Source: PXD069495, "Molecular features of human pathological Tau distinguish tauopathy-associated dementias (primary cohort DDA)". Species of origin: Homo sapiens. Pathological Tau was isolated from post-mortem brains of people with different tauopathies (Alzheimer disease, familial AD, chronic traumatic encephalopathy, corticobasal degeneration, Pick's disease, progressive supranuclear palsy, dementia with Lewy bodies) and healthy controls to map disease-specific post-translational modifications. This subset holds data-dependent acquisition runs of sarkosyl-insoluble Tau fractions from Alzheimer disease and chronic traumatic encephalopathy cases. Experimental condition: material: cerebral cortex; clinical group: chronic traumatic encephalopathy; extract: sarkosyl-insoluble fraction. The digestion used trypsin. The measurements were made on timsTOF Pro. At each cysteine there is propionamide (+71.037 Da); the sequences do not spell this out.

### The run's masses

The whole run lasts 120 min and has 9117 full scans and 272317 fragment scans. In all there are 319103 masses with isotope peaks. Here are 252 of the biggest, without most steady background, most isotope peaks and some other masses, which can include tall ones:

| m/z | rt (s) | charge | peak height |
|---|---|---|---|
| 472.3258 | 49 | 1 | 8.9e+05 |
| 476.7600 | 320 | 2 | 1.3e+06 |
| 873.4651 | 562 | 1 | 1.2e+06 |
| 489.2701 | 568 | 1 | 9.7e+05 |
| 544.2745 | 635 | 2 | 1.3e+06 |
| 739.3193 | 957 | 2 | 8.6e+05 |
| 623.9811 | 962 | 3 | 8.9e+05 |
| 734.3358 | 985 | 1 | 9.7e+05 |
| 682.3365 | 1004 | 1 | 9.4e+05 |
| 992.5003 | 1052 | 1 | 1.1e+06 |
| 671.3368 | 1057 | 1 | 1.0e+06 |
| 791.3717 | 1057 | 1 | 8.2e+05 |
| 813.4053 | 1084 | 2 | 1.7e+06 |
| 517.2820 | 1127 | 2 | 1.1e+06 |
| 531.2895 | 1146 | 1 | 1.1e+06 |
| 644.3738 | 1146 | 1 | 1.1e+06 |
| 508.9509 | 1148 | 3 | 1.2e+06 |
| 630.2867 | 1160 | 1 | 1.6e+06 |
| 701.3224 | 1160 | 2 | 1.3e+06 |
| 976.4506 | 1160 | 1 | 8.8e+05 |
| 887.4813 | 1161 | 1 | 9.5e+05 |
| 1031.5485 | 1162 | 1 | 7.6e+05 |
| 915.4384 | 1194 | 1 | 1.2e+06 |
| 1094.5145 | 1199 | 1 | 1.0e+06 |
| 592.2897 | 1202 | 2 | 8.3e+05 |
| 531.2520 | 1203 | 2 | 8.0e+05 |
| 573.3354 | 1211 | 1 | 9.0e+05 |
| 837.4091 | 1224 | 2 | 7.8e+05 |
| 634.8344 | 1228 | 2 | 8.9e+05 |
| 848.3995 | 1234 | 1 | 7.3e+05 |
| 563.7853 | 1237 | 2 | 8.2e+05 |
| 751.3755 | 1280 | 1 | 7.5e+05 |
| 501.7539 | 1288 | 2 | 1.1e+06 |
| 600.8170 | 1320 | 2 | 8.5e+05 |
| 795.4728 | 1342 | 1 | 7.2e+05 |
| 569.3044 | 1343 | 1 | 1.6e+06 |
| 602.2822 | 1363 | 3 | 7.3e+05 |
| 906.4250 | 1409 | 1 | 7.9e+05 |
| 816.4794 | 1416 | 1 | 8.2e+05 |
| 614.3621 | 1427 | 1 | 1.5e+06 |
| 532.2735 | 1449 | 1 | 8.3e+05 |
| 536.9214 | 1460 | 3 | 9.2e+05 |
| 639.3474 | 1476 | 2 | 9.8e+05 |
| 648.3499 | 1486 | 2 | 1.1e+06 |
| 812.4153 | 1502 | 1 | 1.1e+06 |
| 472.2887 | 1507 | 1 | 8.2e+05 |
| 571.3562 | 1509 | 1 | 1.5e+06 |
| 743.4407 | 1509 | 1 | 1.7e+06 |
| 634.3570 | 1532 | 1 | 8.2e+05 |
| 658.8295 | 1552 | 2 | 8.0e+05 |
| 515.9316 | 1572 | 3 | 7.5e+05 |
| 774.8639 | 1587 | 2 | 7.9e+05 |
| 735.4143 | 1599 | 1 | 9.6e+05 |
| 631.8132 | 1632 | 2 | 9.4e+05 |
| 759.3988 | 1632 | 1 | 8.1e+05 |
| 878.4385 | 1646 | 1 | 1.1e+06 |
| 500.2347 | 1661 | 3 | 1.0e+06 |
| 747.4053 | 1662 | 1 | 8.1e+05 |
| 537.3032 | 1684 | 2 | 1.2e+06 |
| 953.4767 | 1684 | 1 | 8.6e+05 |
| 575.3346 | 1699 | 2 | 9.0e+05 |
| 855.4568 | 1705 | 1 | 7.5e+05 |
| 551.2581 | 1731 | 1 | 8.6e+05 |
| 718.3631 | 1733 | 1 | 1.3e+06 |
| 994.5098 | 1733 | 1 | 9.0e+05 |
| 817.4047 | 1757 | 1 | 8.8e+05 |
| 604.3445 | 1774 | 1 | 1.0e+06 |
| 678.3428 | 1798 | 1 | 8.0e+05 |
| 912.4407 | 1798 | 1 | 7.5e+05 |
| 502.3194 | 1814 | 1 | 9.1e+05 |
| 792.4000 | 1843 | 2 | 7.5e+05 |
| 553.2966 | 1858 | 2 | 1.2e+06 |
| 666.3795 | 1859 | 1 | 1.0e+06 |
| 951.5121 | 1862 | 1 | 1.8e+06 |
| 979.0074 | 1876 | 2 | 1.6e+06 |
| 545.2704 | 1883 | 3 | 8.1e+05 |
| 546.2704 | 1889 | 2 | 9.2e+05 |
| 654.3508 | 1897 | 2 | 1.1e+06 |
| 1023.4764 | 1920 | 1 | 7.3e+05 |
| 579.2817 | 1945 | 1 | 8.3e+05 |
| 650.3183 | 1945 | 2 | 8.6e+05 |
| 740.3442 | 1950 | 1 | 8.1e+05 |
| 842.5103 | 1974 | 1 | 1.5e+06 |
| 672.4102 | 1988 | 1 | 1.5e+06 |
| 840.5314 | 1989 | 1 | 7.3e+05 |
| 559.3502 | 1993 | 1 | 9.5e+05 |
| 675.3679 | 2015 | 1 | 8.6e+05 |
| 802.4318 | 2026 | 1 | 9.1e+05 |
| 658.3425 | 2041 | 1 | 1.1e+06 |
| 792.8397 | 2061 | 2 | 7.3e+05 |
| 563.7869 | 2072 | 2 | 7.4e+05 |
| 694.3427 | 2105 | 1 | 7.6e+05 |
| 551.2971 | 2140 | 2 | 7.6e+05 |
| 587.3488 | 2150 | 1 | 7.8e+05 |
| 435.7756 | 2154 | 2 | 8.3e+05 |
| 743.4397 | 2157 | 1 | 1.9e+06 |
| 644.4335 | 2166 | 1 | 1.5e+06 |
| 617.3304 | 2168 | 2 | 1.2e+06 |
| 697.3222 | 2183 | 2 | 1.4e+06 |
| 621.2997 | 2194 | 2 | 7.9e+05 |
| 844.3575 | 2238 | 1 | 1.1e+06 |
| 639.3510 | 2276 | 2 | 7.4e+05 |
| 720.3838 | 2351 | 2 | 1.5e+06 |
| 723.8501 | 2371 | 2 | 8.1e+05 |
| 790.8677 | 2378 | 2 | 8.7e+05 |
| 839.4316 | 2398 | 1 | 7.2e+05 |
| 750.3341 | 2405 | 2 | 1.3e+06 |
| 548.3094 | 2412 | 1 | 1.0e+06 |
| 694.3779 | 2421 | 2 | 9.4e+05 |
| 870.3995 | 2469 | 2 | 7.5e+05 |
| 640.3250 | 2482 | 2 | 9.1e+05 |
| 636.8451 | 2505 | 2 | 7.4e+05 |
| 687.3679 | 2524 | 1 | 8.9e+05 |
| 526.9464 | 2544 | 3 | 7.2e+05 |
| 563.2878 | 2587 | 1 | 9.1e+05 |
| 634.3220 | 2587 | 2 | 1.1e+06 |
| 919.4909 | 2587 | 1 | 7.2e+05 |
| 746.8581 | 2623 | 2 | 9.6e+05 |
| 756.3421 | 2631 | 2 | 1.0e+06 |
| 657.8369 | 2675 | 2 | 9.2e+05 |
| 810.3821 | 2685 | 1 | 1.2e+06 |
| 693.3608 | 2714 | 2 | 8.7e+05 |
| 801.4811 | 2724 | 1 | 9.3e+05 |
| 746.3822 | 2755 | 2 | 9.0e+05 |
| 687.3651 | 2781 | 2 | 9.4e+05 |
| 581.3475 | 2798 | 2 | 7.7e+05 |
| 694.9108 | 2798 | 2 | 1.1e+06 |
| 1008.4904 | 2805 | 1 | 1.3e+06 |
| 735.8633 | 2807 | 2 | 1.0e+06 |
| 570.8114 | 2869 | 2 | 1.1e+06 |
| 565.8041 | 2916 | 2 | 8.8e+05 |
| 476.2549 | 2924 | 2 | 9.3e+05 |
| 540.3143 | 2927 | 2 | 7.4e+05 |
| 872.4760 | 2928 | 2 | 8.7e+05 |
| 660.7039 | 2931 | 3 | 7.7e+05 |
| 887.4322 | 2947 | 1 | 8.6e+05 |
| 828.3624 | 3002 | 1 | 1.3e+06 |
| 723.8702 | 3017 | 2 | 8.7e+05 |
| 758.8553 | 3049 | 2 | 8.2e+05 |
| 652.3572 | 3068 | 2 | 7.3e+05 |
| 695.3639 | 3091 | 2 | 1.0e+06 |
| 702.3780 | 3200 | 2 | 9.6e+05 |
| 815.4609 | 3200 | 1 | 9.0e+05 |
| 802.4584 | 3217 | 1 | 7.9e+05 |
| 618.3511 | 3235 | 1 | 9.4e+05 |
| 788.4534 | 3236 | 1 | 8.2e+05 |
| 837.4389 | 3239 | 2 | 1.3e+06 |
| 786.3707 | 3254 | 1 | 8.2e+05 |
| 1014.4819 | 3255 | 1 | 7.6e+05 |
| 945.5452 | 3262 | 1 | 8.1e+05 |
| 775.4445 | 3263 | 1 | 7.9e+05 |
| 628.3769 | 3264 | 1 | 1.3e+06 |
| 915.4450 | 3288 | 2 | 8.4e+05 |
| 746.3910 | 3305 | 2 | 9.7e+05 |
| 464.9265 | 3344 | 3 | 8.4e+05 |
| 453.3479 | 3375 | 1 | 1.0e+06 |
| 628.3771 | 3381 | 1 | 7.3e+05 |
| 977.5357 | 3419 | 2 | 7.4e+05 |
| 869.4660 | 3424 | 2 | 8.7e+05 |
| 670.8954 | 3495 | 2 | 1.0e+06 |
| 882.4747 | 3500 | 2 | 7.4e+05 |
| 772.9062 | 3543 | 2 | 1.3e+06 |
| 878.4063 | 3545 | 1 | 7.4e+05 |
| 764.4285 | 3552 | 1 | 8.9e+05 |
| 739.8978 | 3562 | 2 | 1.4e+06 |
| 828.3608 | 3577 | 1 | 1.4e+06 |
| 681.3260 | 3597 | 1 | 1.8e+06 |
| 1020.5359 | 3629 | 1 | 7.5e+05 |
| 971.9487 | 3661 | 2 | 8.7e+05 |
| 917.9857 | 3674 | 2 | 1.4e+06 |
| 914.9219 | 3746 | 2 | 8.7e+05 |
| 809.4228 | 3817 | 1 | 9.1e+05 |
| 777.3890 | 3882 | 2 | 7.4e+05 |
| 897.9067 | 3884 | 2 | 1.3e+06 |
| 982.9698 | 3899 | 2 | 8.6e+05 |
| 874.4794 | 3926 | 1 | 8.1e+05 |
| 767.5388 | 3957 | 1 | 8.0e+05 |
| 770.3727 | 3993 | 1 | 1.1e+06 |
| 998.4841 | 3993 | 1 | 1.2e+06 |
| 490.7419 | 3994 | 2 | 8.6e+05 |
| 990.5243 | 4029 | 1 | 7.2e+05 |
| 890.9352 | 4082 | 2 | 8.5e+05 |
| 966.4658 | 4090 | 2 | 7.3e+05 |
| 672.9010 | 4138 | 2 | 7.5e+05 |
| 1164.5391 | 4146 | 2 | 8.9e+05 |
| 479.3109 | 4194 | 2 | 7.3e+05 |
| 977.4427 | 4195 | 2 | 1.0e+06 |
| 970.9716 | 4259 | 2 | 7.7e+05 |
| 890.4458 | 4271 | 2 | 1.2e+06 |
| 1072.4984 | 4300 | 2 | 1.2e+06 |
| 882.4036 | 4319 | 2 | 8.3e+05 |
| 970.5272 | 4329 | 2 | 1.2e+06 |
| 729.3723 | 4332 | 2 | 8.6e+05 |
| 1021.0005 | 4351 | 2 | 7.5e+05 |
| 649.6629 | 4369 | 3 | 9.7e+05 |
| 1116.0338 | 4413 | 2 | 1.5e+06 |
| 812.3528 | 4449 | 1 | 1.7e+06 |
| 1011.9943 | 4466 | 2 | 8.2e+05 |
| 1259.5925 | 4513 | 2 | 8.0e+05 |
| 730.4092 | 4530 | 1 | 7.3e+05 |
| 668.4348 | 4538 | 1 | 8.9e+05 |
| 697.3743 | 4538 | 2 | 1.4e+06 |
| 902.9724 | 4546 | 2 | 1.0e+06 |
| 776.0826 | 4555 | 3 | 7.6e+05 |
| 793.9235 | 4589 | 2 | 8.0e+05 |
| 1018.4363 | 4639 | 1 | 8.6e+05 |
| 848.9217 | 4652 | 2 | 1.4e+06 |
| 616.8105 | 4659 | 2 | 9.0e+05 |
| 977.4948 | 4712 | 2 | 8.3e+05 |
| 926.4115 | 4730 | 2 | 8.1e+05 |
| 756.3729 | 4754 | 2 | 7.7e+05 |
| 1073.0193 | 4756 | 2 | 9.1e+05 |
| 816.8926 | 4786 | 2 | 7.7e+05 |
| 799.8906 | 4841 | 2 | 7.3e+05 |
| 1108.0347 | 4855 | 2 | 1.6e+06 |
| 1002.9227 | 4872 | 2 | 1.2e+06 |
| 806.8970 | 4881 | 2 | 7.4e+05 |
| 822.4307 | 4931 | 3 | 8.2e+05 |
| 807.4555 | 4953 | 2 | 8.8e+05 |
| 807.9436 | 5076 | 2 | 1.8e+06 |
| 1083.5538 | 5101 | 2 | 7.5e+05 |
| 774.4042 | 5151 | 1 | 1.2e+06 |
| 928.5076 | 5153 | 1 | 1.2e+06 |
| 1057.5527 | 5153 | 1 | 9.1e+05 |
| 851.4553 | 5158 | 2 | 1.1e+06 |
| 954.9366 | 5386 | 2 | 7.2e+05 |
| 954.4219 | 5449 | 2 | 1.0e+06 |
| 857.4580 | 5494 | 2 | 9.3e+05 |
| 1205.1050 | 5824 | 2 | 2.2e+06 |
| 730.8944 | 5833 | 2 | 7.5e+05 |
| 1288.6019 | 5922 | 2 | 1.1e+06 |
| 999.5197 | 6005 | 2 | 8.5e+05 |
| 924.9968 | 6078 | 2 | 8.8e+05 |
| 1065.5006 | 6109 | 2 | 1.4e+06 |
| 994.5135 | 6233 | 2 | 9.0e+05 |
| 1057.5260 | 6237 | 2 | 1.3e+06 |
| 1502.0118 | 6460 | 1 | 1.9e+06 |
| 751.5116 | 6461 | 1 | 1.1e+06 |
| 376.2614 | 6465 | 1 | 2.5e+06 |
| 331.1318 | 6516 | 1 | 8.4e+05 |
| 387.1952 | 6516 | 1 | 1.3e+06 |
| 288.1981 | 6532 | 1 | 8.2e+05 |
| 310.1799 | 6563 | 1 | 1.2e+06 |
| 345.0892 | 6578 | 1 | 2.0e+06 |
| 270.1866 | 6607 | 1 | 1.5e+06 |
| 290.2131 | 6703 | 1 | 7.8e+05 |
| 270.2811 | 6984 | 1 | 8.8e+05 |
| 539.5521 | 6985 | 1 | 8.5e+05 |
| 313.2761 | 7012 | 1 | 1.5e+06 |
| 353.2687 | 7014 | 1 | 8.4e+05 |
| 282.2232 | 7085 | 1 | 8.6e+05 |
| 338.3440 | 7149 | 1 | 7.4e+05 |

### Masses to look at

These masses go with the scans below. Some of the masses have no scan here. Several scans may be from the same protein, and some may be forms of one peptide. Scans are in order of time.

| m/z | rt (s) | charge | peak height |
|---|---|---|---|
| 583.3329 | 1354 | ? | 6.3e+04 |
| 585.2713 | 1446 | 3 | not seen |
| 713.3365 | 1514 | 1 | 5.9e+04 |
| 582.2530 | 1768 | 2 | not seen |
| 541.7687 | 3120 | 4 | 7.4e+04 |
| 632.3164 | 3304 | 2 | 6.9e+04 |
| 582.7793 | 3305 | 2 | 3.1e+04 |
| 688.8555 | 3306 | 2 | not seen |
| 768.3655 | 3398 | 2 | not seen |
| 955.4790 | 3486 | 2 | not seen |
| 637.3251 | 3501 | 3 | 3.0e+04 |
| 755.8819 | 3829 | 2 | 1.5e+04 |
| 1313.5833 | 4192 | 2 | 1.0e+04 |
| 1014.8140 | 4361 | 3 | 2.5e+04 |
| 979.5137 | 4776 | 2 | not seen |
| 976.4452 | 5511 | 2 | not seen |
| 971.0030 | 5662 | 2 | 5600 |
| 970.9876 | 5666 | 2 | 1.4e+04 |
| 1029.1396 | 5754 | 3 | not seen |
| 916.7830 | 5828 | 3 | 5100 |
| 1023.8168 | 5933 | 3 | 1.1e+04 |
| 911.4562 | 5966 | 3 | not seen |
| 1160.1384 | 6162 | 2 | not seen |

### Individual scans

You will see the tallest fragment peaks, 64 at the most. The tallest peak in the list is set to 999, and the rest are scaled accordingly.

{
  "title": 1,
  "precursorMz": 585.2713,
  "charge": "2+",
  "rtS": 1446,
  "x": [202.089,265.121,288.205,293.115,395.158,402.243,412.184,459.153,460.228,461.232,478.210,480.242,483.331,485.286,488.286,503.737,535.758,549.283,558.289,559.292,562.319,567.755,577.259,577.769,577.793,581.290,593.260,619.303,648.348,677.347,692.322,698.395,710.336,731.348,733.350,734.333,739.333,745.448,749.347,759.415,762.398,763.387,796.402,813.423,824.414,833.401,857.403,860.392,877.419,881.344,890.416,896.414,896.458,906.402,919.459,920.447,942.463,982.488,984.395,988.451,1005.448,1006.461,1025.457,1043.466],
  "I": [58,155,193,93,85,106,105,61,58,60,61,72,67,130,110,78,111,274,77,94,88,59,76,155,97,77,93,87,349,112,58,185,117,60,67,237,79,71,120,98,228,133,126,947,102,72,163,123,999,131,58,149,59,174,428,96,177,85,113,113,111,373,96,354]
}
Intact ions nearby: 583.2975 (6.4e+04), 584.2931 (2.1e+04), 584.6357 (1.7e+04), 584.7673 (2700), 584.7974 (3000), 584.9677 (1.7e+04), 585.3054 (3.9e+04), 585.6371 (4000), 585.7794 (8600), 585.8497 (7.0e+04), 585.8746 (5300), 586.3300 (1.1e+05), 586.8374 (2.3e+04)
Fragment assignments:
265.121 → a2
288.205 → y2
293.115 → b2
402.243 → y3
485.286 → y4-CH4SO
503.737 → y8++
549.283 → y4
648.348 → y5
698.395 → y6-CH4SO
762.398 → y6
813.423 → y7-CH4SO
860.392 → y7-NH3
877.419 → y7
942.463 → y8-CH4SO
988.451 → y8-H2O
1006.461 → y8
Top candidate: YEN[+0.9840]NVM[+15.9949]NIR
Confidence in the match: likely, 80%
Other possibilities: YENN[+0.9840]VM[+15.9949]NIR (long shot, 20%)
From: Protein phosphatase 3 catalytic subunit alpha (PPP3CA, Q08209) (or a close relative)

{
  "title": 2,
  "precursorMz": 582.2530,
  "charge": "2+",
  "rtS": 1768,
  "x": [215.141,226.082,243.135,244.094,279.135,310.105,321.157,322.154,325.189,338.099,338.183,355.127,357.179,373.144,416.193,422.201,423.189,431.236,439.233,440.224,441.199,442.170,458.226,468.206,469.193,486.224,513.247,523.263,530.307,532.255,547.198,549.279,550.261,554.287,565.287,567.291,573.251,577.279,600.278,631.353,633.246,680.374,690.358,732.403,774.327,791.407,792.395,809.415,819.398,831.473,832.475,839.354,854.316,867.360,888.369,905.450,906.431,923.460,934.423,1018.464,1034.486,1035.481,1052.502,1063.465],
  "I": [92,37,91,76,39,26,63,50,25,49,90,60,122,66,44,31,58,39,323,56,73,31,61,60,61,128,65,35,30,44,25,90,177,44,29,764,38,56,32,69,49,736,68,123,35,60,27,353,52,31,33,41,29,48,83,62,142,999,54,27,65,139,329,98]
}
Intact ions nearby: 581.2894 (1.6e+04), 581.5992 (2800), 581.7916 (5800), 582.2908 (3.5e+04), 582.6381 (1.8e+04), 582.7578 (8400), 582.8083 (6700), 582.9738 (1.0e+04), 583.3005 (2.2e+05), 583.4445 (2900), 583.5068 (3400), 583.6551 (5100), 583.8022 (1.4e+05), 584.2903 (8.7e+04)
Fragment assignments:
279.135 → y2
416.193 → y3
513.247 → y4
547.198 → b4-NH3
573.251 → prec-H2O++
600.278 → y5
633.246 → b5-H2O
774.327 → y6
867.360 → b7-H2O
888.369 → y7
Top candidate: QFNCSPHPY
Confidence in the match: very likely, 90%
Other possibilities: none close
From: Protein phosphatase 3 catalytic subunit alpha (PPP3CA, Q08209) (or a close relative)

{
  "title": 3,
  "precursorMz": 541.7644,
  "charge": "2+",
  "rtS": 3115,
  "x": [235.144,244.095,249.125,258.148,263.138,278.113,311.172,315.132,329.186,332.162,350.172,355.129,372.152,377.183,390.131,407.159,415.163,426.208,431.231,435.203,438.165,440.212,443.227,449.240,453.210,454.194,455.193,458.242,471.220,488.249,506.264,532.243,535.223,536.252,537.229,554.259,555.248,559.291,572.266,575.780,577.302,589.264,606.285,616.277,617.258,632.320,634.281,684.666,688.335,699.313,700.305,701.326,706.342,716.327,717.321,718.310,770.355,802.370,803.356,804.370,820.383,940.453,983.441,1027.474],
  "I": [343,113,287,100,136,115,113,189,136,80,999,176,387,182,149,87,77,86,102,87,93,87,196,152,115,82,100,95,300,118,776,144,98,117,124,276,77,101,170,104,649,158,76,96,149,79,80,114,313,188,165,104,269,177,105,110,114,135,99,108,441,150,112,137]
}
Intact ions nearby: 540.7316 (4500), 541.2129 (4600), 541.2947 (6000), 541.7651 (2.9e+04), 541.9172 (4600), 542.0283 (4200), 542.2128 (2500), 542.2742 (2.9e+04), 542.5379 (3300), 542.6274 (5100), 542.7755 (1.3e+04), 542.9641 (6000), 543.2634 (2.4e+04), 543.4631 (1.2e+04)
Fragment assignments:
235.144 → a2
244.095 → internal-NE
249.125 → y2
258.148 → internal-GVT
263.138 → b2
278.113 → internal-YN
315.132 → internal-NEA
332.162 → y3-H2O
350.172 → y3
372.152 → internal-NEAG
377.183 → b3
407.159 → internal-YNE
431.231 → y4-H2O
449.240 → y4
488.249 → y5-H2O
506.264 → y5
559.291 → y6-H2O
577.302 → y6
606.285 → a6
616.277 → b6-H2O
617.258 → b6-NH3
634.281 → b6
688.335 → y7-H2O
706.342 → y7
716.327 → b7-NH3
802.370 → y8-H2O
803.356 → y8-NH3
820.383 → y8
983.441 → y9
Top candidate: VYNEAGVTFT[-18.0106]
Confidence in the match: toss-up, 50%
Other possibilities: VYNEAGVT[-18.0106]FT (toss-up, 40%)
From: Glutamate dehydrogenase 1, mitochondrial (GLUD1, P00367)

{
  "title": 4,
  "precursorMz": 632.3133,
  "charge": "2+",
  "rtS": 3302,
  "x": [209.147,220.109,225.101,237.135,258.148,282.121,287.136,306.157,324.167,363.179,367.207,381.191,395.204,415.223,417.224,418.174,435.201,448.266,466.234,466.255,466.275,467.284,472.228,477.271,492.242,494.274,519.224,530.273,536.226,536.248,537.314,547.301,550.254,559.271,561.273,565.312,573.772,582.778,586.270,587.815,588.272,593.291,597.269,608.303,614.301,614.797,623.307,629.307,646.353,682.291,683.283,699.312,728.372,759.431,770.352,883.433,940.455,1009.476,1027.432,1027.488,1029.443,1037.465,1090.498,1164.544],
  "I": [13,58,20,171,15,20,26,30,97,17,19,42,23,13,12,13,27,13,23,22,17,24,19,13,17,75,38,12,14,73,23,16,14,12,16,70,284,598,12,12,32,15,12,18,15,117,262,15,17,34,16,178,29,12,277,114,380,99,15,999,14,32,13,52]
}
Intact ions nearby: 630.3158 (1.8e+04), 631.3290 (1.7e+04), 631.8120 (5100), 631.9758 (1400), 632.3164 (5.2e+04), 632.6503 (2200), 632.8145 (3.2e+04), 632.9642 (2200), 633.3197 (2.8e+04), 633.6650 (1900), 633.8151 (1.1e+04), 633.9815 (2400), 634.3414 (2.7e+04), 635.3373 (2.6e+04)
Fragment assignments:
237.135 → b2
282.121 → internal-HSG
287.136 → y2-NH3
306.157 → b3-H2O
324.167 → b3
363.179 → b4-H2O
381.191 → b4
395.204 → internal-HSGL
418.174 → y3-NH3
435.201 → y3
466.275 → a5
494.274 → b5
519.224 → y4-NH3
536.248 → y4
537.314 → a6
547.301 → b6-H2O
565.312 → b6
573.772 → y10-H2O++
582.778 → y10++
623.307 → prec-H2O++
682.291 → y5-NH3
699.312 → y5
728.372 → b7
770.352 → y6
883.433 → y7
940.455 → y8
1009.476 → y9-H2O
1027.488 → y9
1164.544 → y10
Top candidate: VHSGLAYTMER
Confidence in the match: near certain, 99%
Other possibilities: none close
From: Glutamate dehydrogenase 1, mitochondrial (GLUD1, P00367)

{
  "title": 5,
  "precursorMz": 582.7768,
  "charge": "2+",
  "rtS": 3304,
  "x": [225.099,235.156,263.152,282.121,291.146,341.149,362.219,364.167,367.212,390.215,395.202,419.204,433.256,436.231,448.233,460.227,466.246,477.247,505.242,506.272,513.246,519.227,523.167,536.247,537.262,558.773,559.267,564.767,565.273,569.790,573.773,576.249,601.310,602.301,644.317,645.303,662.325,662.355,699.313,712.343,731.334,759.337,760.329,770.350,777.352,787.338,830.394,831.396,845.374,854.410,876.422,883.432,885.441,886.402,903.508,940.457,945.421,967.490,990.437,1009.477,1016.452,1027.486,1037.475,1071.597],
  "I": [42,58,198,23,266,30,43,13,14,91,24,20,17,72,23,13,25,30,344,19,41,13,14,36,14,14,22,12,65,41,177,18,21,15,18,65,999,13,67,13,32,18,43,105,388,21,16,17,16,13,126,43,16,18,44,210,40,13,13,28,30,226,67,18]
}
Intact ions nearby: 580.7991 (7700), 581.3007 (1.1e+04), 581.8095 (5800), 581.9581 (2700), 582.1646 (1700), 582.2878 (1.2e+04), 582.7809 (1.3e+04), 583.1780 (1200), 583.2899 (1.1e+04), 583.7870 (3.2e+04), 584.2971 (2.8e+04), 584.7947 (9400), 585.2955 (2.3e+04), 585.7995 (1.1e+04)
Relative to scan 4, the neutral mass is about 99.07 Da lighter. The two peak together, so the shorter may have broken off the longer in the ion source. Recurring here: that scan's y4, y5, y6, y7, y8 and y9. Moved by the same mass: that scan's b3 to 225.099 (b2 here), b4 to 282.121 (b3 here), b5 to 395.202 (b4 here), b6 to 466.246 (b5 here).
Fragment assignments:
225.099 → b2
282.121 → b3
341.149 → y5-H2O++
395.202 → b4
448.233 → b5-H2O
466.246 → b5
505.242 → y9-H2O++
519.227 → y4-NH3
536.247 → y4
573.773 → prec-H2O++
699.313 → y5
712.343 → b7-H2O
770.350 → y6
883.432 → y7
940.457 → y8
990.437 → b9
1009.477 → y9-H2O
1027.486 → y9
Top candidate: HSGLAYTMER
Confidence in the match: near certain, 99%
Other possibilities: none close
From: Glutamate dehydrogenase 1, mitochondrial (GLUD1, P00367)

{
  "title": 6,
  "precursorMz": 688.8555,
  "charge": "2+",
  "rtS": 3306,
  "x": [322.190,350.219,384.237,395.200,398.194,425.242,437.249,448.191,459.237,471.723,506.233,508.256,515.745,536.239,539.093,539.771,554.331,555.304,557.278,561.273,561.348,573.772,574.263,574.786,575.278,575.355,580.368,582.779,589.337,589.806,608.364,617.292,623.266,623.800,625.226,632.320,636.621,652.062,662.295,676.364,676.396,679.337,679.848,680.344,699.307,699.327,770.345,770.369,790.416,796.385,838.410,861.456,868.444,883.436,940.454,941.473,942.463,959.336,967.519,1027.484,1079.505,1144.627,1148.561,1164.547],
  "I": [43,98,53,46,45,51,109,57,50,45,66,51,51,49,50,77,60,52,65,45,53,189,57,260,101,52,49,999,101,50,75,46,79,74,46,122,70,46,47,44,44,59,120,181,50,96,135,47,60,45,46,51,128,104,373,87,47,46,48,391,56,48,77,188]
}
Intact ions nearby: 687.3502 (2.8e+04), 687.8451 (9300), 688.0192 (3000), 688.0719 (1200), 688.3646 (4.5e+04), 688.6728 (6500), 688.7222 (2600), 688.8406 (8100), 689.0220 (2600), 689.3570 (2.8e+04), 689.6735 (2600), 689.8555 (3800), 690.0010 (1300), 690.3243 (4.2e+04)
Compared with scan 4, the neutral mass is about 113.08 Da heavier. The peaks in common include scan 4's y4, y5, y6, y7, y8, y9, y10 and y10++. Shifted by that mass: scan 4's b2 to 350.219 (b3 here), b3 to 437.249 (b4 here).
Fragment assignments:
350.219 → b3
395.200 → internal-HSGL
437.249 → b4
536.239 → y4
573.772 → y10-H2O++
574.263 → y10-NH3++
582.779 → y10++
589.337 → b6-H2O
623.800 → y11-NH3++
632.320 → y11++
679.848 → prec-H2O++
680.344 → prec-NH3++
699.307 → y5
770.345 → y6
883.436 → y7
940.454 → y8
1027.484 → y9
1164.547 → y10
Top candidate: IVHSGLAYTMER
Confidence in the match: near certain, 99%
Other possibilities: none close
From: Glutamate dehydrogenase 1, mitochondrial (GLUD1, P00367)

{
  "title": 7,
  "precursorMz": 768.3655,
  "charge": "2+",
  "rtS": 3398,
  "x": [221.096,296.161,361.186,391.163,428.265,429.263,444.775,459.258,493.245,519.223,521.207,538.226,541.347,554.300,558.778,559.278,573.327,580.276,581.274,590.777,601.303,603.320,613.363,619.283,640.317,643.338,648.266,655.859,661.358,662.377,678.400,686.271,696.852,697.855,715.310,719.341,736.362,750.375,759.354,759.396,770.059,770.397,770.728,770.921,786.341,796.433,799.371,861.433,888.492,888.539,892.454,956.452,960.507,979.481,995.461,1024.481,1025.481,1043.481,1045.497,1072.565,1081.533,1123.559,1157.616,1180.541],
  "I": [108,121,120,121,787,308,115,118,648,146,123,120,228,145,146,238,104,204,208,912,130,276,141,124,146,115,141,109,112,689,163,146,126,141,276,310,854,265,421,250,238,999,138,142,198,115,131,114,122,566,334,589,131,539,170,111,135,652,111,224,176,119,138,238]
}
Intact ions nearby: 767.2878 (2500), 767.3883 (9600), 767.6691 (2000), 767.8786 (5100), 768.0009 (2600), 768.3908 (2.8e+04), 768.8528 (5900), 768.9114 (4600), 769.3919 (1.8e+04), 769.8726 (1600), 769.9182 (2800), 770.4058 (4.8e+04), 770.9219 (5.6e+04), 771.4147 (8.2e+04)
Fragment assignments:
493.245 → b4
558.778 → y10-CH4SO++
580.276 → b5
590.777 → y10++
619.283 → b6-H2O
640.317 → y11++
696.852 → y12++
715.310 → y5
736.362 → prec-CH4SO++
750.375 → b7
759.354 → prec-H2O++
786.341 → y6
892.454 → y8-CH4SO
956.452 → y8
979.481 → y9-CH4SO
1025.481 → y9-H2O
1043.481 → y9
1180.541 → y10
Top candidate: [+27.9949]-DIVHSGLAYTM[+15.9949]ER
Confidence in the match: likely, 80%
Other possibilities: something unlisted (long shot, 20%)
From: Glutamate dehydrogenase 1, mitochondrial (GLUD1, P00367), if the peptide is right

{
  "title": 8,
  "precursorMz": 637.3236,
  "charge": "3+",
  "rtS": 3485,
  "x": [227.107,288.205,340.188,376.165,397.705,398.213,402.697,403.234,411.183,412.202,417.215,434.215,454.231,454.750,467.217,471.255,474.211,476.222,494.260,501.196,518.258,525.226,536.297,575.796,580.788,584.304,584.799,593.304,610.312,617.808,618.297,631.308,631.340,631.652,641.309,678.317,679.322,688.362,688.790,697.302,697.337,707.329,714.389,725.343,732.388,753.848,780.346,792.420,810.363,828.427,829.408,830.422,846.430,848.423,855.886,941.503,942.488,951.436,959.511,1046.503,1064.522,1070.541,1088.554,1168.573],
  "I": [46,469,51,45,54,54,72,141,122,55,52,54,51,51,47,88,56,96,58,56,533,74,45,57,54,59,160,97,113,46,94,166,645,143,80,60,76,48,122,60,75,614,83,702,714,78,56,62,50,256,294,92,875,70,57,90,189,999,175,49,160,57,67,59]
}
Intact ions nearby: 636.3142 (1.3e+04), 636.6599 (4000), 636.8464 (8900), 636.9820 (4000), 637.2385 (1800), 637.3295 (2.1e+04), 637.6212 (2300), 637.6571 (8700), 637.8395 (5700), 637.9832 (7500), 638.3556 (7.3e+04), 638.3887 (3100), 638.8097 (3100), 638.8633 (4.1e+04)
Fragment assignments:
288.205 → y2
340.188 → internal-PEI
402.697 → b8-H2O++
403.234 → y3
411.183 → b3
454.231 → internal-PEIN
467.217 → b9-H2O++
471.255 → y8-H2O++
476.222 → b9++
518.258 → y4
525.226 → b5
580.788 → b11-H2O++
584.304 → y10-H2O++
584.799 → y10-NH3++
593.304 → y10++
631.308 → prec-H2O+++
631.340 → y5
631.652 → prec-NH3+++
707.329 → b7-H2O
714.389 → y6-H2O
725.343 → b7
732.388 → y6
828.427 → y7-H2O
829.408 → y7-NH3
846.430 → y7
941.503 → y8-H2O
942.488 → y8-NH3
951.436 → b9
959.511 → y8
1046.503 → b10-H2O
1064.522 → b10
1070.541 → y9-H2O
1088.554 → y9
1168.573 → y10-NH3
Top candidate: CVHGGLSPEINTLDDIR
Confidence in the match: near certain, 99%
Other possibilities: none close
From: Protein phosphatase 3 catalytic subunit alpha (PPP3CA, Q08209)

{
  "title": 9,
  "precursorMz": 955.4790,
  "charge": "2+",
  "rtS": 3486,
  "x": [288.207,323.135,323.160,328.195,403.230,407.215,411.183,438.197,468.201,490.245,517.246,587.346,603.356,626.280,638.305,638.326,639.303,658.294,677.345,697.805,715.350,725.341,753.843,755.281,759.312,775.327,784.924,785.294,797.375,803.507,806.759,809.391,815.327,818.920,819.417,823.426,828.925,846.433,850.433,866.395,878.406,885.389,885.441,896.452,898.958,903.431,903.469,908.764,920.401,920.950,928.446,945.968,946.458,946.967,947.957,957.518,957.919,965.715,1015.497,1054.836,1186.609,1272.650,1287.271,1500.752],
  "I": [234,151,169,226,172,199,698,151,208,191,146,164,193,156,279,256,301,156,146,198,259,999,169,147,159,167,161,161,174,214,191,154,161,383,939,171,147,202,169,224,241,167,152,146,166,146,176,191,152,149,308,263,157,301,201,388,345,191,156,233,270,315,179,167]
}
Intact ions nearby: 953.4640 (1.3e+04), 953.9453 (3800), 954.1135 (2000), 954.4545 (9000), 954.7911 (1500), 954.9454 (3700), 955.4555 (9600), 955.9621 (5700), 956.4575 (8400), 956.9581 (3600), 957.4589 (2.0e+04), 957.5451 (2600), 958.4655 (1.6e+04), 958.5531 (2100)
The same neutral mass as scan 8, in a different charge state and at about the same time. The peaks in common include scan 8's b3, b7, y2, y3 and y7.
Fragment assignments:
288.207 → y2
403.230 → y3
411.183 → b3
468.201 → b4
638.305 → b6
715.350 → y6-NH3
725.341 → b7
818.920 → y15++
846.433 → y7
946.458 → prec-H2O++
946.967 → prec-NH3++
1272.650 → y11
Top candidate: CVHGGLSPEINTLDDIR
Confidence in the match: near certain, 99%
Other possibilities: none close
From: Protein phosphatase 3 catalytic subunit alpha (PPP3CA, Q08209)

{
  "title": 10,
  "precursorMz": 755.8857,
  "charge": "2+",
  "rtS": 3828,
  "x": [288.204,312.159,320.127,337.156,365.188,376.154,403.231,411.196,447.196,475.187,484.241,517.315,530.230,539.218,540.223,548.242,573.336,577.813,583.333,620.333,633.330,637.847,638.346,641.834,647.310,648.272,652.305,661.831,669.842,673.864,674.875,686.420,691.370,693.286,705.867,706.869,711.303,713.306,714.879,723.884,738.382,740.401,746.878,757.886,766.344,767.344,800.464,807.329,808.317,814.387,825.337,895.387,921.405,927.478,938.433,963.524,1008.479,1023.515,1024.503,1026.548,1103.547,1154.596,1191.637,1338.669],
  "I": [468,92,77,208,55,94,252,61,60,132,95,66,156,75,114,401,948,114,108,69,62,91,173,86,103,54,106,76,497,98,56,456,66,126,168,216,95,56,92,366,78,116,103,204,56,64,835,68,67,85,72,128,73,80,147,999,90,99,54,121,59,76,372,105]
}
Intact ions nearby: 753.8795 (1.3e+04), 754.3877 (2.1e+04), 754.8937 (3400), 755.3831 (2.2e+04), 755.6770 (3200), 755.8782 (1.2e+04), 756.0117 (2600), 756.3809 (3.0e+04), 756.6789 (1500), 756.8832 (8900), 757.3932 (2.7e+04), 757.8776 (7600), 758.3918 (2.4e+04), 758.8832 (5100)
Fragment assignments:
288.204 → y2
320.127 → b3
376.154 → internal-M[+15.9949]K[+100.0160]
403.231 → y3
484.241 → b4-CH4SO
530.230 → b4-H2O
539.218 → internal-M[+15.9949]K[+100.0160]Y
548.242 → b4
573.336 → y5
669.842 → y10++
686.420 → y6
693.286 → b5-H2O
711.303 → b5
723.884 → prec-CH4SO++
746.878 → prec-H2O++
800.464 → y7
807.329 → b6-H2O
808.317 → b6-NH3
825.337 → b6
921.405 → b7-NH3
938.433 → b7
963.524 → y8
1191.637 → y9
1338.669 → y10
Top candidate: TAM[+15.9949]K[+100.0160]YNLGLDLR
Confidence in the match: very likely, 90%
Other possibilities: none close
From: Glutamate dehydrogenase 1, mitochondrial (GLUD1, P00367) (or a close relative)

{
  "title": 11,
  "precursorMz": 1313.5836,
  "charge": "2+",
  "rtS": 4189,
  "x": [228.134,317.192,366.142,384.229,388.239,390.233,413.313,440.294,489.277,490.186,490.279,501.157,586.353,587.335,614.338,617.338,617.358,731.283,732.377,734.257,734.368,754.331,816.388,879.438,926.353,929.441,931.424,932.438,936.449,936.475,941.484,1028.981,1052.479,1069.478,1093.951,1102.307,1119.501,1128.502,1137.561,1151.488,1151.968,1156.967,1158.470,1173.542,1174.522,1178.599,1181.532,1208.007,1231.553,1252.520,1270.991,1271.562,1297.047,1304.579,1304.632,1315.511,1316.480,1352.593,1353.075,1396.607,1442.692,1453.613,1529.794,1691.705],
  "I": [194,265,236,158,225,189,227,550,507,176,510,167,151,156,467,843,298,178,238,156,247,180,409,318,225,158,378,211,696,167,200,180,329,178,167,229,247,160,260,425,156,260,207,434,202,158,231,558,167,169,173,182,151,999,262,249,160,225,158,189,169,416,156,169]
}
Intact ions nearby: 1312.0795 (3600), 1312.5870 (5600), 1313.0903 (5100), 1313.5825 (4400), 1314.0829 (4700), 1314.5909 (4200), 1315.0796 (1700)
Fragment assignments:
317.192 → y3
440.294 → b4
489.277 → y5
614.338 → b5
617.338 → y7
732.377 → y8
816.388 → b7
879.438 → y9
931.424 → b8
936.449 → y10
1093.951 → y21++
1173.542 → b10
1304.579 → prec-H2O++
1396.607 → y14
1453.613 → y15
Top candidate: VLNICSDDELGSEEDGFDGATAAAR
Confidence in the match: near certain, 99%
Other possibilities: none close
From: Protein phosphatase 3 catalytic subunit alpha (PPP3CA, Q08209)

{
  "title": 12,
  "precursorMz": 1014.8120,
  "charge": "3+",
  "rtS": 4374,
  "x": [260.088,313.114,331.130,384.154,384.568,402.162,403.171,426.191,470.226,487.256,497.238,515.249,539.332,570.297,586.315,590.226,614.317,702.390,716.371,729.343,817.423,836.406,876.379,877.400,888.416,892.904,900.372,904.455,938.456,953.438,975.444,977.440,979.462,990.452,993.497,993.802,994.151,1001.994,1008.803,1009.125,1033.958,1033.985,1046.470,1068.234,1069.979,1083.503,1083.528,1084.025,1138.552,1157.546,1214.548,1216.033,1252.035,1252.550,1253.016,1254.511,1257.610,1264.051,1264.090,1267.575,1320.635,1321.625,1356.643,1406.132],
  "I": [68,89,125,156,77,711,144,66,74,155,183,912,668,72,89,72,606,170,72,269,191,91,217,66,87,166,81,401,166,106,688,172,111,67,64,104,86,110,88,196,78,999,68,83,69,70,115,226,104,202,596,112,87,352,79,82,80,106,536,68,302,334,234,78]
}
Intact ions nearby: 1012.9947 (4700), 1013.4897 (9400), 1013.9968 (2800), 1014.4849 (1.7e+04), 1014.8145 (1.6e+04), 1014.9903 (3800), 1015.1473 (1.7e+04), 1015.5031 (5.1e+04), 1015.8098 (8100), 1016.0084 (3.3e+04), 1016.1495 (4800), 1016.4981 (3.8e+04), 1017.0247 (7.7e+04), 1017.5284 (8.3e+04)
Fragment assignments: none made
Top candidate: unknown

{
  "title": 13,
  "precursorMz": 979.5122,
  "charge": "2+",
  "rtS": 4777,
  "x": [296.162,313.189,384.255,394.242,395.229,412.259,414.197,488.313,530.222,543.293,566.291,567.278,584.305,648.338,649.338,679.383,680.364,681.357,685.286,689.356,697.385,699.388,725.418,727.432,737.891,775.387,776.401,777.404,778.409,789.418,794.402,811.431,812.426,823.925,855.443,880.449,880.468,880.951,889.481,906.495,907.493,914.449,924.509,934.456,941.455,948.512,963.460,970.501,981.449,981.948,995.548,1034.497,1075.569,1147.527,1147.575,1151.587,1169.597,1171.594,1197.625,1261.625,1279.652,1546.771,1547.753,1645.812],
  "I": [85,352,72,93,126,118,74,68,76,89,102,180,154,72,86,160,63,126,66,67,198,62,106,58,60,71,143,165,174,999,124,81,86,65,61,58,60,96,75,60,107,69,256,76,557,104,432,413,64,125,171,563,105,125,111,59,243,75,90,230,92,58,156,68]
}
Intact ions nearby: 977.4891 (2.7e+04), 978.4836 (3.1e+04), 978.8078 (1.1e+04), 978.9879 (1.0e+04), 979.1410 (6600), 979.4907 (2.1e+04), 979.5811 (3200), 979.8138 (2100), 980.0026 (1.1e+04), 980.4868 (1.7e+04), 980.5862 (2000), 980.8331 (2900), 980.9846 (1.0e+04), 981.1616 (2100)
Fragment assignments:
296.162 → b3-NH3
313.189 → b3
394.242 → b4-H2O
395.229 → b4-NH3
412.259 → b4
488.313 → y4
566.291 → b6-H2O
567.278 → b6-NH3
584.305 → b6
679.383 → b7-H2O
680.364 → b7-NH3
697.385 → b7
725.418 → y7-CH4SO
789.418 → y7
794.402 → b8-NH3
811.431 → b8
906.495 → b9-H2O
907.493 → b9-NH3
924.509 → b9
963.460 → y8
970.501 → prec-H2O++
995.548 → b10
1034.497 → y9
1147.575 → y10
1151.587 → b11-H2O
1169.597 → b11
1197.625 → y11-CH4SO
1261.625 → y11
1546.771 → y14
1645.812 → y15
Top candidate: QAIVGDINIACPGM[+15.9949]LDLK
Confidence in the match: near certain, 99%
Other possibilities: none close
From: Acyl-CoA-binding domain-containing protein 7 (ACBD7, Q8N6N7)

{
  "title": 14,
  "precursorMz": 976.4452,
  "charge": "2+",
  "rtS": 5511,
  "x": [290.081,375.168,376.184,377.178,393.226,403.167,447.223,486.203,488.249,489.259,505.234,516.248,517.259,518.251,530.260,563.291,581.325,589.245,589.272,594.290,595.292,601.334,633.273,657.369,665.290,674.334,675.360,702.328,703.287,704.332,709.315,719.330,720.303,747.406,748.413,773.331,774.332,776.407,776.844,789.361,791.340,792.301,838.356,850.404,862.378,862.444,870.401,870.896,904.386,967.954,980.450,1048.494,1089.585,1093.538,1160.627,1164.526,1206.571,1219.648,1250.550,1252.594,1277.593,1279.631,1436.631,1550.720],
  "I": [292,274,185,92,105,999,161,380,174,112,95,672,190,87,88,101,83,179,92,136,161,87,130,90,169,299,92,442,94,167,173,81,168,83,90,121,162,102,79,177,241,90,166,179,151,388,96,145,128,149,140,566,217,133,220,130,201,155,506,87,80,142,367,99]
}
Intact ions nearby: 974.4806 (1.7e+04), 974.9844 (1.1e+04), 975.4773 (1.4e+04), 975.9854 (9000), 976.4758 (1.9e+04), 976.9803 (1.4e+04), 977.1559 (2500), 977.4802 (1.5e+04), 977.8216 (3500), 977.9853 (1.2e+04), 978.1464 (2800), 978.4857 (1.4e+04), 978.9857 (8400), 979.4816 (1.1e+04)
Fragment assignments:
290.081 → b2
375.168 → a3
403.167 → b3
447.223 → y4
516.248 → b4
594.290 → y5
674.334 → a5
702.328 → b5
709.315 → y6
789.361 → b6
838.356 → y7
904.386 → b7
1048.494 → y9
1250.550 → y11
1436.631 → y12
Top candidate: CDILWSDPLEDFGNEK
Confidence in the match: near certain, 99%
Other possibilities: none close
From: Protein phosphatase 3 catalytic subunit alpha (PPP3CA, Q08209)

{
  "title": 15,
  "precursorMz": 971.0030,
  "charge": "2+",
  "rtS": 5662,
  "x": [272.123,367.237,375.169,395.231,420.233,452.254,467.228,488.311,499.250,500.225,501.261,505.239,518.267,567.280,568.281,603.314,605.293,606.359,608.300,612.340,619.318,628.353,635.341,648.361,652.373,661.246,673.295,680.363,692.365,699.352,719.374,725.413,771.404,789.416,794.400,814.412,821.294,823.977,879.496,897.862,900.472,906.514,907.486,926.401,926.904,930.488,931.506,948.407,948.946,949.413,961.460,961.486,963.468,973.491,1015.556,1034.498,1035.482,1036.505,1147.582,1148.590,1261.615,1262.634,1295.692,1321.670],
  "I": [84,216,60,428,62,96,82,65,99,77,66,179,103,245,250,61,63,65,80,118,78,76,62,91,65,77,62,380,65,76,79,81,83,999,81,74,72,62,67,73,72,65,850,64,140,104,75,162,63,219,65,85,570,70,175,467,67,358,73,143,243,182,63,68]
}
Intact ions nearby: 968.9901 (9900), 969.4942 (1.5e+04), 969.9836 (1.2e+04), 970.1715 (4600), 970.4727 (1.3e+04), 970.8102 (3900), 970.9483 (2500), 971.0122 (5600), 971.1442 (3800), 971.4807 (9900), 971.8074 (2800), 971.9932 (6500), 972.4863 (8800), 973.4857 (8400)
Relative to scan 13, this peptide measures about 17.02 Da lighter. Recurring here: that scan's y4, y7, y8, y9, y10 and y11. Moved by the same mass: scan 13's b4 to 395.231, b6 to 567.280, b7 to 680.363, b8 to 794.400, b9 to 907.486.
Fragment assignments:
272.123 → internal-VGD
395.231 → b4
452.254 → b5
488.311 → y4
567.280 → b6
635.341 → y5
680.363 → b7
692.365 → y6
771.404 → y7-H2O
789.416 → y7
794.400 → b8
814.412 → y15-H2O++
879.496 → a9
907.486 → b9
961.486 → b10-NH3
963.468 → y8
1034.498 → y9
1147.582 → y10
1261.615 → y11
Top candidate: [-17.0265]-QAIVGDINIACPGM[+15.9949]LDLK
Confidence in the match: near certain, 99%
Other possibilities: none close
From: Acyl-CoA-binding domain-containing protein 7 (ACBD7, Q8N6N7)

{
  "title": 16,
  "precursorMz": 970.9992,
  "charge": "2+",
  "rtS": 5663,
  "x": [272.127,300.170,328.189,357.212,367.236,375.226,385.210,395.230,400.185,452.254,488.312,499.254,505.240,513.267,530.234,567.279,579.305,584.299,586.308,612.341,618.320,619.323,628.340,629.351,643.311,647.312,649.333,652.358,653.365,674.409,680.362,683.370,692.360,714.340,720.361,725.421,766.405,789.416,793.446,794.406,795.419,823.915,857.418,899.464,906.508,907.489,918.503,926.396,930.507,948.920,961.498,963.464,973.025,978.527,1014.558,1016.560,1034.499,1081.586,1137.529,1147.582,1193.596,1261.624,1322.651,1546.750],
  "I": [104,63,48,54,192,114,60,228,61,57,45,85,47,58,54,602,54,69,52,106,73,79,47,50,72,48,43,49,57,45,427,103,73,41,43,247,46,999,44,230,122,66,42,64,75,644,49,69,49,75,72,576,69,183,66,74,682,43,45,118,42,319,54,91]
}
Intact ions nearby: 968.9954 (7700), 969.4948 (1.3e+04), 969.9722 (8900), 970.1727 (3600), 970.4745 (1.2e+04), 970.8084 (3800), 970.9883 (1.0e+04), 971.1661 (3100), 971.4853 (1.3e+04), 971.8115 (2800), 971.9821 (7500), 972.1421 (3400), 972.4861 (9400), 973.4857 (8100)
The same precursor as scan 15 and at about the same time. The peaks in common include scan 15's b9, y4, y6, y7, y8, y9, y10 and y11.
Fragment assignments:
272.127 → internal-VGD
357.212 → y3-H2O
367.236 → a4
375.226 → y3
385.210 → internal-IVGD
395.230 → b4
400.185 → internal-GDIN
452.254 → b5
488.312 → y4
567.279 → b6
618.320 → y5-NH3
643.311 → internal-PGM[+15.9949]LDL
680.362 → b7
692.360 → y6
725.421 → y7-CH4SO
766.405 → a8
789.416 → y7
794.406 → b8
899.464 → y8-CH4SO
907.489 → b9
961.498 → b10-NH3
963.464 → y8
978.527 → b10
1034.499 → y9
1147.582 → y10
1261.624 → y11
1546.750 → y14
Top candidate: [-17.0265]-QAIVGDINIACPGM[+15.9949]LDLK
Confidence in the match: near certain, 99%
Other possibilities: none close
From: Acyl-CoA-binding domain-containing protein 7 (ACBD7, Q8N6N7)

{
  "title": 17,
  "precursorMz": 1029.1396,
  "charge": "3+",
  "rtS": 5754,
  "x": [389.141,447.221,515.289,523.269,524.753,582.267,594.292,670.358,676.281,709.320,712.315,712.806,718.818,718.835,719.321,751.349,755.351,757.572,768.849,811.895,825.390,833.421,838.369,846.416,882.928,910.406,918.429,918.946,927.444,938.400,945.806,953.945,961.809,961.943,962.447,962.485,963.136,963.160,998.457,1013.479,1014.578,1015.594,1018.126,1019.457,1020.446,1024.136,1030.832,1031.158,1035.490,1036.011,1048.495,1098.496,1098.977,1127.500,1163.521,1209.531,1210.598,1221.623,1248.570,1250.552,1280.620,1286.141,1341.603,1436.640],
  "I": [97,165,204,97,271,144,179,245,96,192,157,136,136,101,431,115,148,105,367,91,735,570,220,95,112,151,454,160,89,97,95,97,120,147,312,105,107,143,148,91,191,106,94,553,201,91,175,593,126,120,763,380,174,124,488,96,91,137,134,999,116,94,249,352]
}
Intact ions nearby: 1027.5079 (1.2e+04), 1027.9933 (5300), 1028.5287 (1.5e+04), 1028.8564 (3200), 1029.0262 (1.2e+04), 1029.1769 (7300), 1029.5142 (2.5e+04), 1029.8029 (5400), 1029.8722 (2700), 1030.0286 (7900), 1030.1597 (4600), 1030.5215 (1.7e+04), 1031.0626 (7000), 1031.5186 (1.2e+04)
Compared with scan 14, the neutral mass is about 1133.52 Da heavier. Shared peaks include that scan's y4, y5, y6, y7, y9, y11 and y12.
Fragment assignments:
447.221 → y4
524.753 → y9++
582.267 → y10++
594.292 → y5
670.358 → b6
709.320 → y6
712.315 → b12++
718.818 → y12++
768.849 → b13++
825.390 → b14++
833.421 → b7
838.369 → y7
918.429 → b15++
961.943 → b16++
962.447 → b16++ isotope
1019.457 → b17++
1048.495 → y9
1098.496 → y18++
1163.521 → y10
1250.552 → y11
1436.640 → y12
Top candidate: FKEPPAYGPM[+15.9949]CDILWSDPLEDFGNEK
Confidence in the match: near certain, 99%
Other possibilities: none close
From: Protein phosphatase 3 catalytic subunit alpha (PPP3CA, Q08209)

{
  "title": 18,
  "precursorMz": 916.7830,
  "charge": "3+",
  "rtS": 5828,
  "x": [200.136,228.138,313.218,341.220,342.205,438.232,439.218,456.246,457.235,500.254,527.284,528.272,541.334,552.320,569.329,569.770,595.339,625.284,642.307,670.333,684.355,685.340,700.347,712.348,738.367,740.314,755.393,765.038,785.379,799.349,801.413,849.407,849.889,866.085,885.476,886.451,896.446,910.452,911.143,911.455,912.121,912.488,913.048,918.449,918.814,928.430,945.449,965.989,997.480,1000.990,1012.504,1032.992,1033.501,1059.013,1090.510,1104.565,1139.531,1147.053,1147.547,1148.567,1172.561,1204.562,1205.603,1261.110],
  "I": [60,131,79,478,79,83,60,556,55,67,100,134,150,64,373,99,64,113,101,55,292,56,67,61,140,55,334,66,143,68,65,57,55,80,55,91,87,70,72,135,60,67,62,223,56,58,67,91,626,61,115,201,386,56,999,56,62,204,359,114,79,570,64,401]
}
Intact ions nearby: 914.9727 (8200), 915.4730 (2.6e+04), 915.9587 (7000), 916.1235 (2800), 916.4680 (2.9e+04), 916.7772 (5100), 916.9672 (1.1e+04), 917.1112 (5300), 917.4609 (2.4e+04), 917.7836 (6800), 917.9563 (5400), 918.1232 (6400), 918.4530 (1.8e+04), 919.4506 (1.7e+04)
Fragment assignments:
200.136 → a2
228.138 → b2
341.220 → b3
342.205 → internal-LLD
438.232 → b4-H2O
439.218 → b4-NH3
456.246 → b4
541.334 → a5
569.329 → b5
569.770 → y9++
684.355 → b6
738.367 → b7-NH3
755.393 → b7
997.480 → y17++
1032.992 → y18++
1033.501 → y18++ isotope
1090.510 → y19++
1147.053 → y20++
1147.547 → y20++ isotope
1172.561 → y21-CH4SO++
1204.562 → y21++
1261.110 → y22++
Top candidate: NLLDIDAPVTVCGDIHGQFFDLM[+15.9949]K
Confidence in the match: very likely, 90%
Other possibilities: none close
From: Protein phosphatase 3 catalytic subunit alpha (PPP3CA, Q08209)

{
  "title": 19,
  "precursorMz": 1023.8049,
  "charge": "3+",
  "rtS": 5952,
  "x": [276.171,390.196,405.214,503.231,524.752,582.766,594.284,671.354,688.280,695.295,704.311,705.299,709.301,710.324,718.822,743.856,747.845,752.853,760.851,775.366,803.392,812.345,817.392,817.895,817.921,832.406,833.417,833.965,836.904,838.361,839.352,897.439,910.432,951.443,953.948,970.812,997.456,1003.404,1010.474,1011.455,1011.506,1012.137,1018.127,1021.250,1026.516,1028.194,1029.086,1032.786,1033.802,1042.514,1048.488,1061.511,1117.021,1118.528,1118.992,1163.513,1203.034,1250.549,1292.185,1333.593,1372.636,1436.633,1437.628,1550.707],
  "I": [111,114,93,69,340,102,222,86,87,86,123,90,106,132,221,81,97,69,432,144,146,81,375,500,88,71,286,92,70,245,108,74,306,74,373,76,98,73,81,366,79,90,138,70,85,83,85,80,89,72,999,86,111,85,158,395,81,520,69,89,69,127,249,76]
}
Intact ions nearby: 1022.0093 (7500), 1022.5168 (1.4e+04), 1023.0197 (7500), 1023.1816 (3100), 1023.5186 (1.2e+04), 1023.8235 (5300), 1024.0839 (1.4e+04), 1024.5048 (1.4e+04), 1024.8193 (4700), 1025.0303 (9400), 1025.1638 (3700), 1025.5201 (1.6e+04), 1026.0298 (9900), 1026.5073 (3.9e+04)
Relative to scan 17, the neutral mass is about 16.00 Da lighter. Shared peaks include scan 17's y5, y7, y9, y9++, y10, y11, y12 and y12++. Moved by the same mass, divided by the ion's charge: that scan's b12++ to 704.311, b13++ to 760.851, b14++ to 817.392, b15++ to 910.432, b16++ to 953.948.
Fragment assignments:
276.171 → b2
390.196 → y3
405.214 → b3
524.752 → y9++
594.284 → y5
695.295 → b12-H2O++
704.311 → b12++
709.301 → y6
718.822 → y12++
760.851 → b13++
775.366 → y13++
817.392 → b14++
817.895 → b14++ isotope
833.417 → b7
838.361 → y7
910.432 → b15++
951.443 → y8
953.948 → b16++
1011.455 → b17++
1018.127 → prec-NH3+++
1048.488 → y9
1118.528 → b10
1118.992 → y19++
1163.513 → y10
1250.549 → y11
1436.633 → y12
Top candidate: FKEPPAYGPMCDILWSDPLEDFGNEK
Confidence in the match: near certain, 99%
Other possibilities: none close
From: Protein phosphatase 3 catalytic subunit alpha (PPP3CA, Q08209)

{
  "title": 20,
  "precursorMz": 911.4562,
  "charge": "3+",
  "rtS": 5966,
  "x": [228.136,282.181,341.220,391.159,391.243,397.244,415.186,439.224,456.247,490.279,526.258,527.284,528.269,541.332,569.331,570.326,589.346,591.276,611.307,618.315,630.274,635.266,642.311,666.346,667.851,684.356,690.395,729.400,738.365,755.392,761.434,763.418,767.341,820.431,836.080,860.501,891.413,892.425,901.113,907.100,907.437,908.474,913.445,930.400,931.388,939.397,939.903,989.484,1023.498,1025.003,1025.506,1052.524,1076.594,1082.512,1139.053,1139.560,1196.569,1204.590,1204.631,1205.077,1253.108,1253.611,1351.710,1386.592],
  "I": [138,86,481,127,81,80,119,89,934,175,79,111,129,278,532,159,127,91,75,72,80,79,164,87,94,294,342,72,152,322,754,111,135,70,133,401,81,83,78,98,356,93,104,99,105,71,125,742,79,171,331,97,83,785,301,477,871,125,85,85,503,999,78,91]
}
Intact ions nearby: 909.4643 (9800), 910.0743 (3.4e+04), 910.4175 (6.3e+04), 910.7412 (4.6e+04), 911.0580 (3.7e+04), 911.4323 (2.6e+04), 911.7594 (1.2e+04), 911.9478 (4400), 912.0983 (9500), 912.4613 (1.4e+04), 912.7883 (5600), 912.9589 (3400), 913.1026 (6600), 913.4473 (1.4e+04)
Compared with scan 18, this peptide measures about 15.98 Da lighter. The peaks in common include scan 18's b2, b3, b4, b5, b6 and b7. Moved by the same mass, divided by the ion's charge: scan 18's y17++ to 989.484, y18++ to 1025.003, y19++ to 1082.512, y20++ to 1139.053, y21++ to 1196.569.
Fragment assignments:
228.136 → b2
341.220 → b3
391.243 → y3
397.244 → internal-PVTV
439.224 → b4-NH3
456.247 → b4
541.332 → a5
569.331 → b5
618.315 → y10++
666.346 → b6-H2O
684.356 → b6
738.365 → b7-NH3
755.392 → b7
891.413 → y15++
989.484 → y17++
1025.003 → y18++
1025.506 → y18++ isotope
1082.512 → y19++
1139.053 → y20++
1139.560 → y20++ isotope
1196.569 → y21++
1253.108 → y22++
1253.611 → y22++ isotope
Top candidate: NLLDIDAPVTVCGDIHGQFFDLMK
Confidence in the match: very likely, 90%
Other possibilities: none close
From: Protein phosphatase 3 catalytic subunit alpha (PPP3CA, Q08209)

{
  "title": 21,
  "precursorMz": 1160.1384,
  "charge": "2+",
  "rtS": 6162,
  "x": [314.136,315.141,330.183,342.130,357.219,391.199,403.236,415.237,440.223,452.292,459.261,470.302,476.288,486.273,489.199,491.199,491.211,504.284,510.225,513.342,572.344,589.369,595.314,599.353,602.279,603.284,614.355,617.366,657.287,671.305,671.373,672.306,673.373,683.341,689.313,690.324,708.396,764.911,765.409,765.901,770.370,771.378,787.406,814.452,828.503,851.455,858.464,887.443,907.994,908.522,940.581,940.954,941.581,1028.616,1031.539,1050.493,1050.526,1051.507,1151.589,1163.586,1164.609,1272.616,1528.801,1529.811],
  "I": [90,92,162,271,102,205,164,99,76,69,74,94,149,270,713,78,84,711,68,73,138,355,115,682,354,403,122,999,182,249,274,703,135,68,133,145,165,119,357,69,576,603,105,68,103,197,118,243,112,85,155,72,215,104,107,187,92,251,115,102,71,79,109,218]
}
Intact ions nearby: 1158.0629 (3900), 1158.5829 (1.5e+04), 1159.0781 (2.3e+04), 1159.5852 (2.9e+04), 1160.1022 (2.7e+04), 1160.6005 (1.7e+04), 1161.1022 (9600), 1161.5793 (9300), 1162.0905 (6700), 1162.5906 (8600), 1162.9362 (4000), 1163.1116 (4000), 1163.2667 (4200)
Fragment assignments:
391.199 → b4
403.236 → internal-AAFL
476.288 → a5
486.273 → b5-H2O
504.284 → b5
589.369 → a6
599.353 → b6-H2O
614.355 → y6
617.366 → b6
671.373 → y7
851.455 → y16++
887.443 → y9
907.994 → y17++
940.581 → b9
941.581 → b9 isotope
1050.526 → y10
1163.586 → y11
Top candidate: TAAFLLPILSQIYTDGPGEALK via the M+1 peak
Confidence in the match: very likely, 90%
Other possibilities: none close
From: ATP-dependent RNA helicase DDX3Y (DDX3Y, O15523)

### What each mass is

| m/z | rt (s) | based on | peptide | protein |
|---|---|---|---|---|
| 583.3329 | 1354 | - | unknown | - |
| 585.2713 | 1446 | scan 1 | YEN[+0.9840]NVM[+15.9949]NIR (site uncertain) | PPP3CA (or a close relative) |
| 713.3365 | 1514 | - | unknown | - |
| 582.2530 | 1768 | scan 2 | QFNCSPHPY | PPP3CA (or a close relative) |
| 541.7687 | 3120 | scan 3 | VYNEAGVTFT[-18.0106] (site uncertain) | GLUD1 |
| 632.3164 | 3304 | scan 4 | VHSGLAYTMER | GLUD1 |
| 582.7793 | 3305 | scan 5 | HSGLAYTMER | GLUD1 |
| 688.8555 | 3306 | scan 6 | IVHSGLAYTMER | GLUD1 |
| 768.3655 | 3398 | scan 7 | [+27.9949]-DIVHSGLAYTM[+15.9949]ER (uncertain) | GLUD1, if the peptide is right |
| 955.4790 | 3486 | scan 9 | CVHGGLSPEINTLDDIR | PPP3CA |
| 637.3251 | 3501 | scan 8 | CVHGGLSPEINTLDDIR | PPP3CA |
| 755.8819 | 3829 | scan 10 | TAM[+15.9949]K[+100.0160]YNLGLDLR | GLUD1 (or a close relative) |
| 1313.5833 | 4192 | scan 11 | VLNICSDDELGSEEDGFDGATAAAR | PPP3CA |
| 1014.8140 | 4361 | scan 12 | unknown | - |
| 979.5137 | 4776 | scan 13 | QAIVGDINIACPGM[+15.9949]LDLK | ACBD7 |
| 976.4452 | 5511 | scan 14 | CDILWSDPLEDFGNEK | PPP3CA |
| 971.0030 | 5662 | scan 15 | [-17.0265]-QAIVGDINIACPGM[+15.9949]LDLK | ACBD7 |
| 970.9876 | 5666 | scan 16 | [-17.0265]-QAIVGDINIACPGM[+15.9949]LDLK | ACBD7 |
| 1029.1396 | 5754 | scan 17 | FKEPPAYGPM[+15.9949]CDILWSDPLEDFGNEK | PPP3CA |
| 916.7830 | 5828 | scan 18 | NLLDIDAPVTVCGDIHGQFFDLM[+15.9949]K | PPP3CA |
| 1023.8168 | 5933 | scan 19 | FKEPPAYGPMCDILWSDPLEDFGNEK | PPP3CA |
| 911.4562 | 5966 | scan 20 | NLLDIDAPVTVCGDIHGQFFDLMK | PPP3CA |
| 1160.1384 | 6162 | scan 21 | TAAFLLPILSQIYTDGPGEALK via the M+1 peak | DDX3Y |

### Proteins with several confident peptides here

- Scans 1, 2, 8, 9, 11, 14, 17, 18, 19 and 20: 7 peptides of Protein phosphatase 3 catalytic subunit alpha (PPP3CA, Q08209). These scans cover residues 77-100, 197-213, 218-243, 324-341 and 368-392 of its 521 residues. 2 of the peptides could also come from a close relative.
- Scans 3, 4, 5, 6 and 10: 5 peptides of Glutamate dehydrogenase 1, mitochondrial (GLUD1, P00367). These scans cover residues 505-516, 524-535 and 549-558 of its 558 residues. 1 of the peptides could also come from a close relative. Scan 7 may belong here too.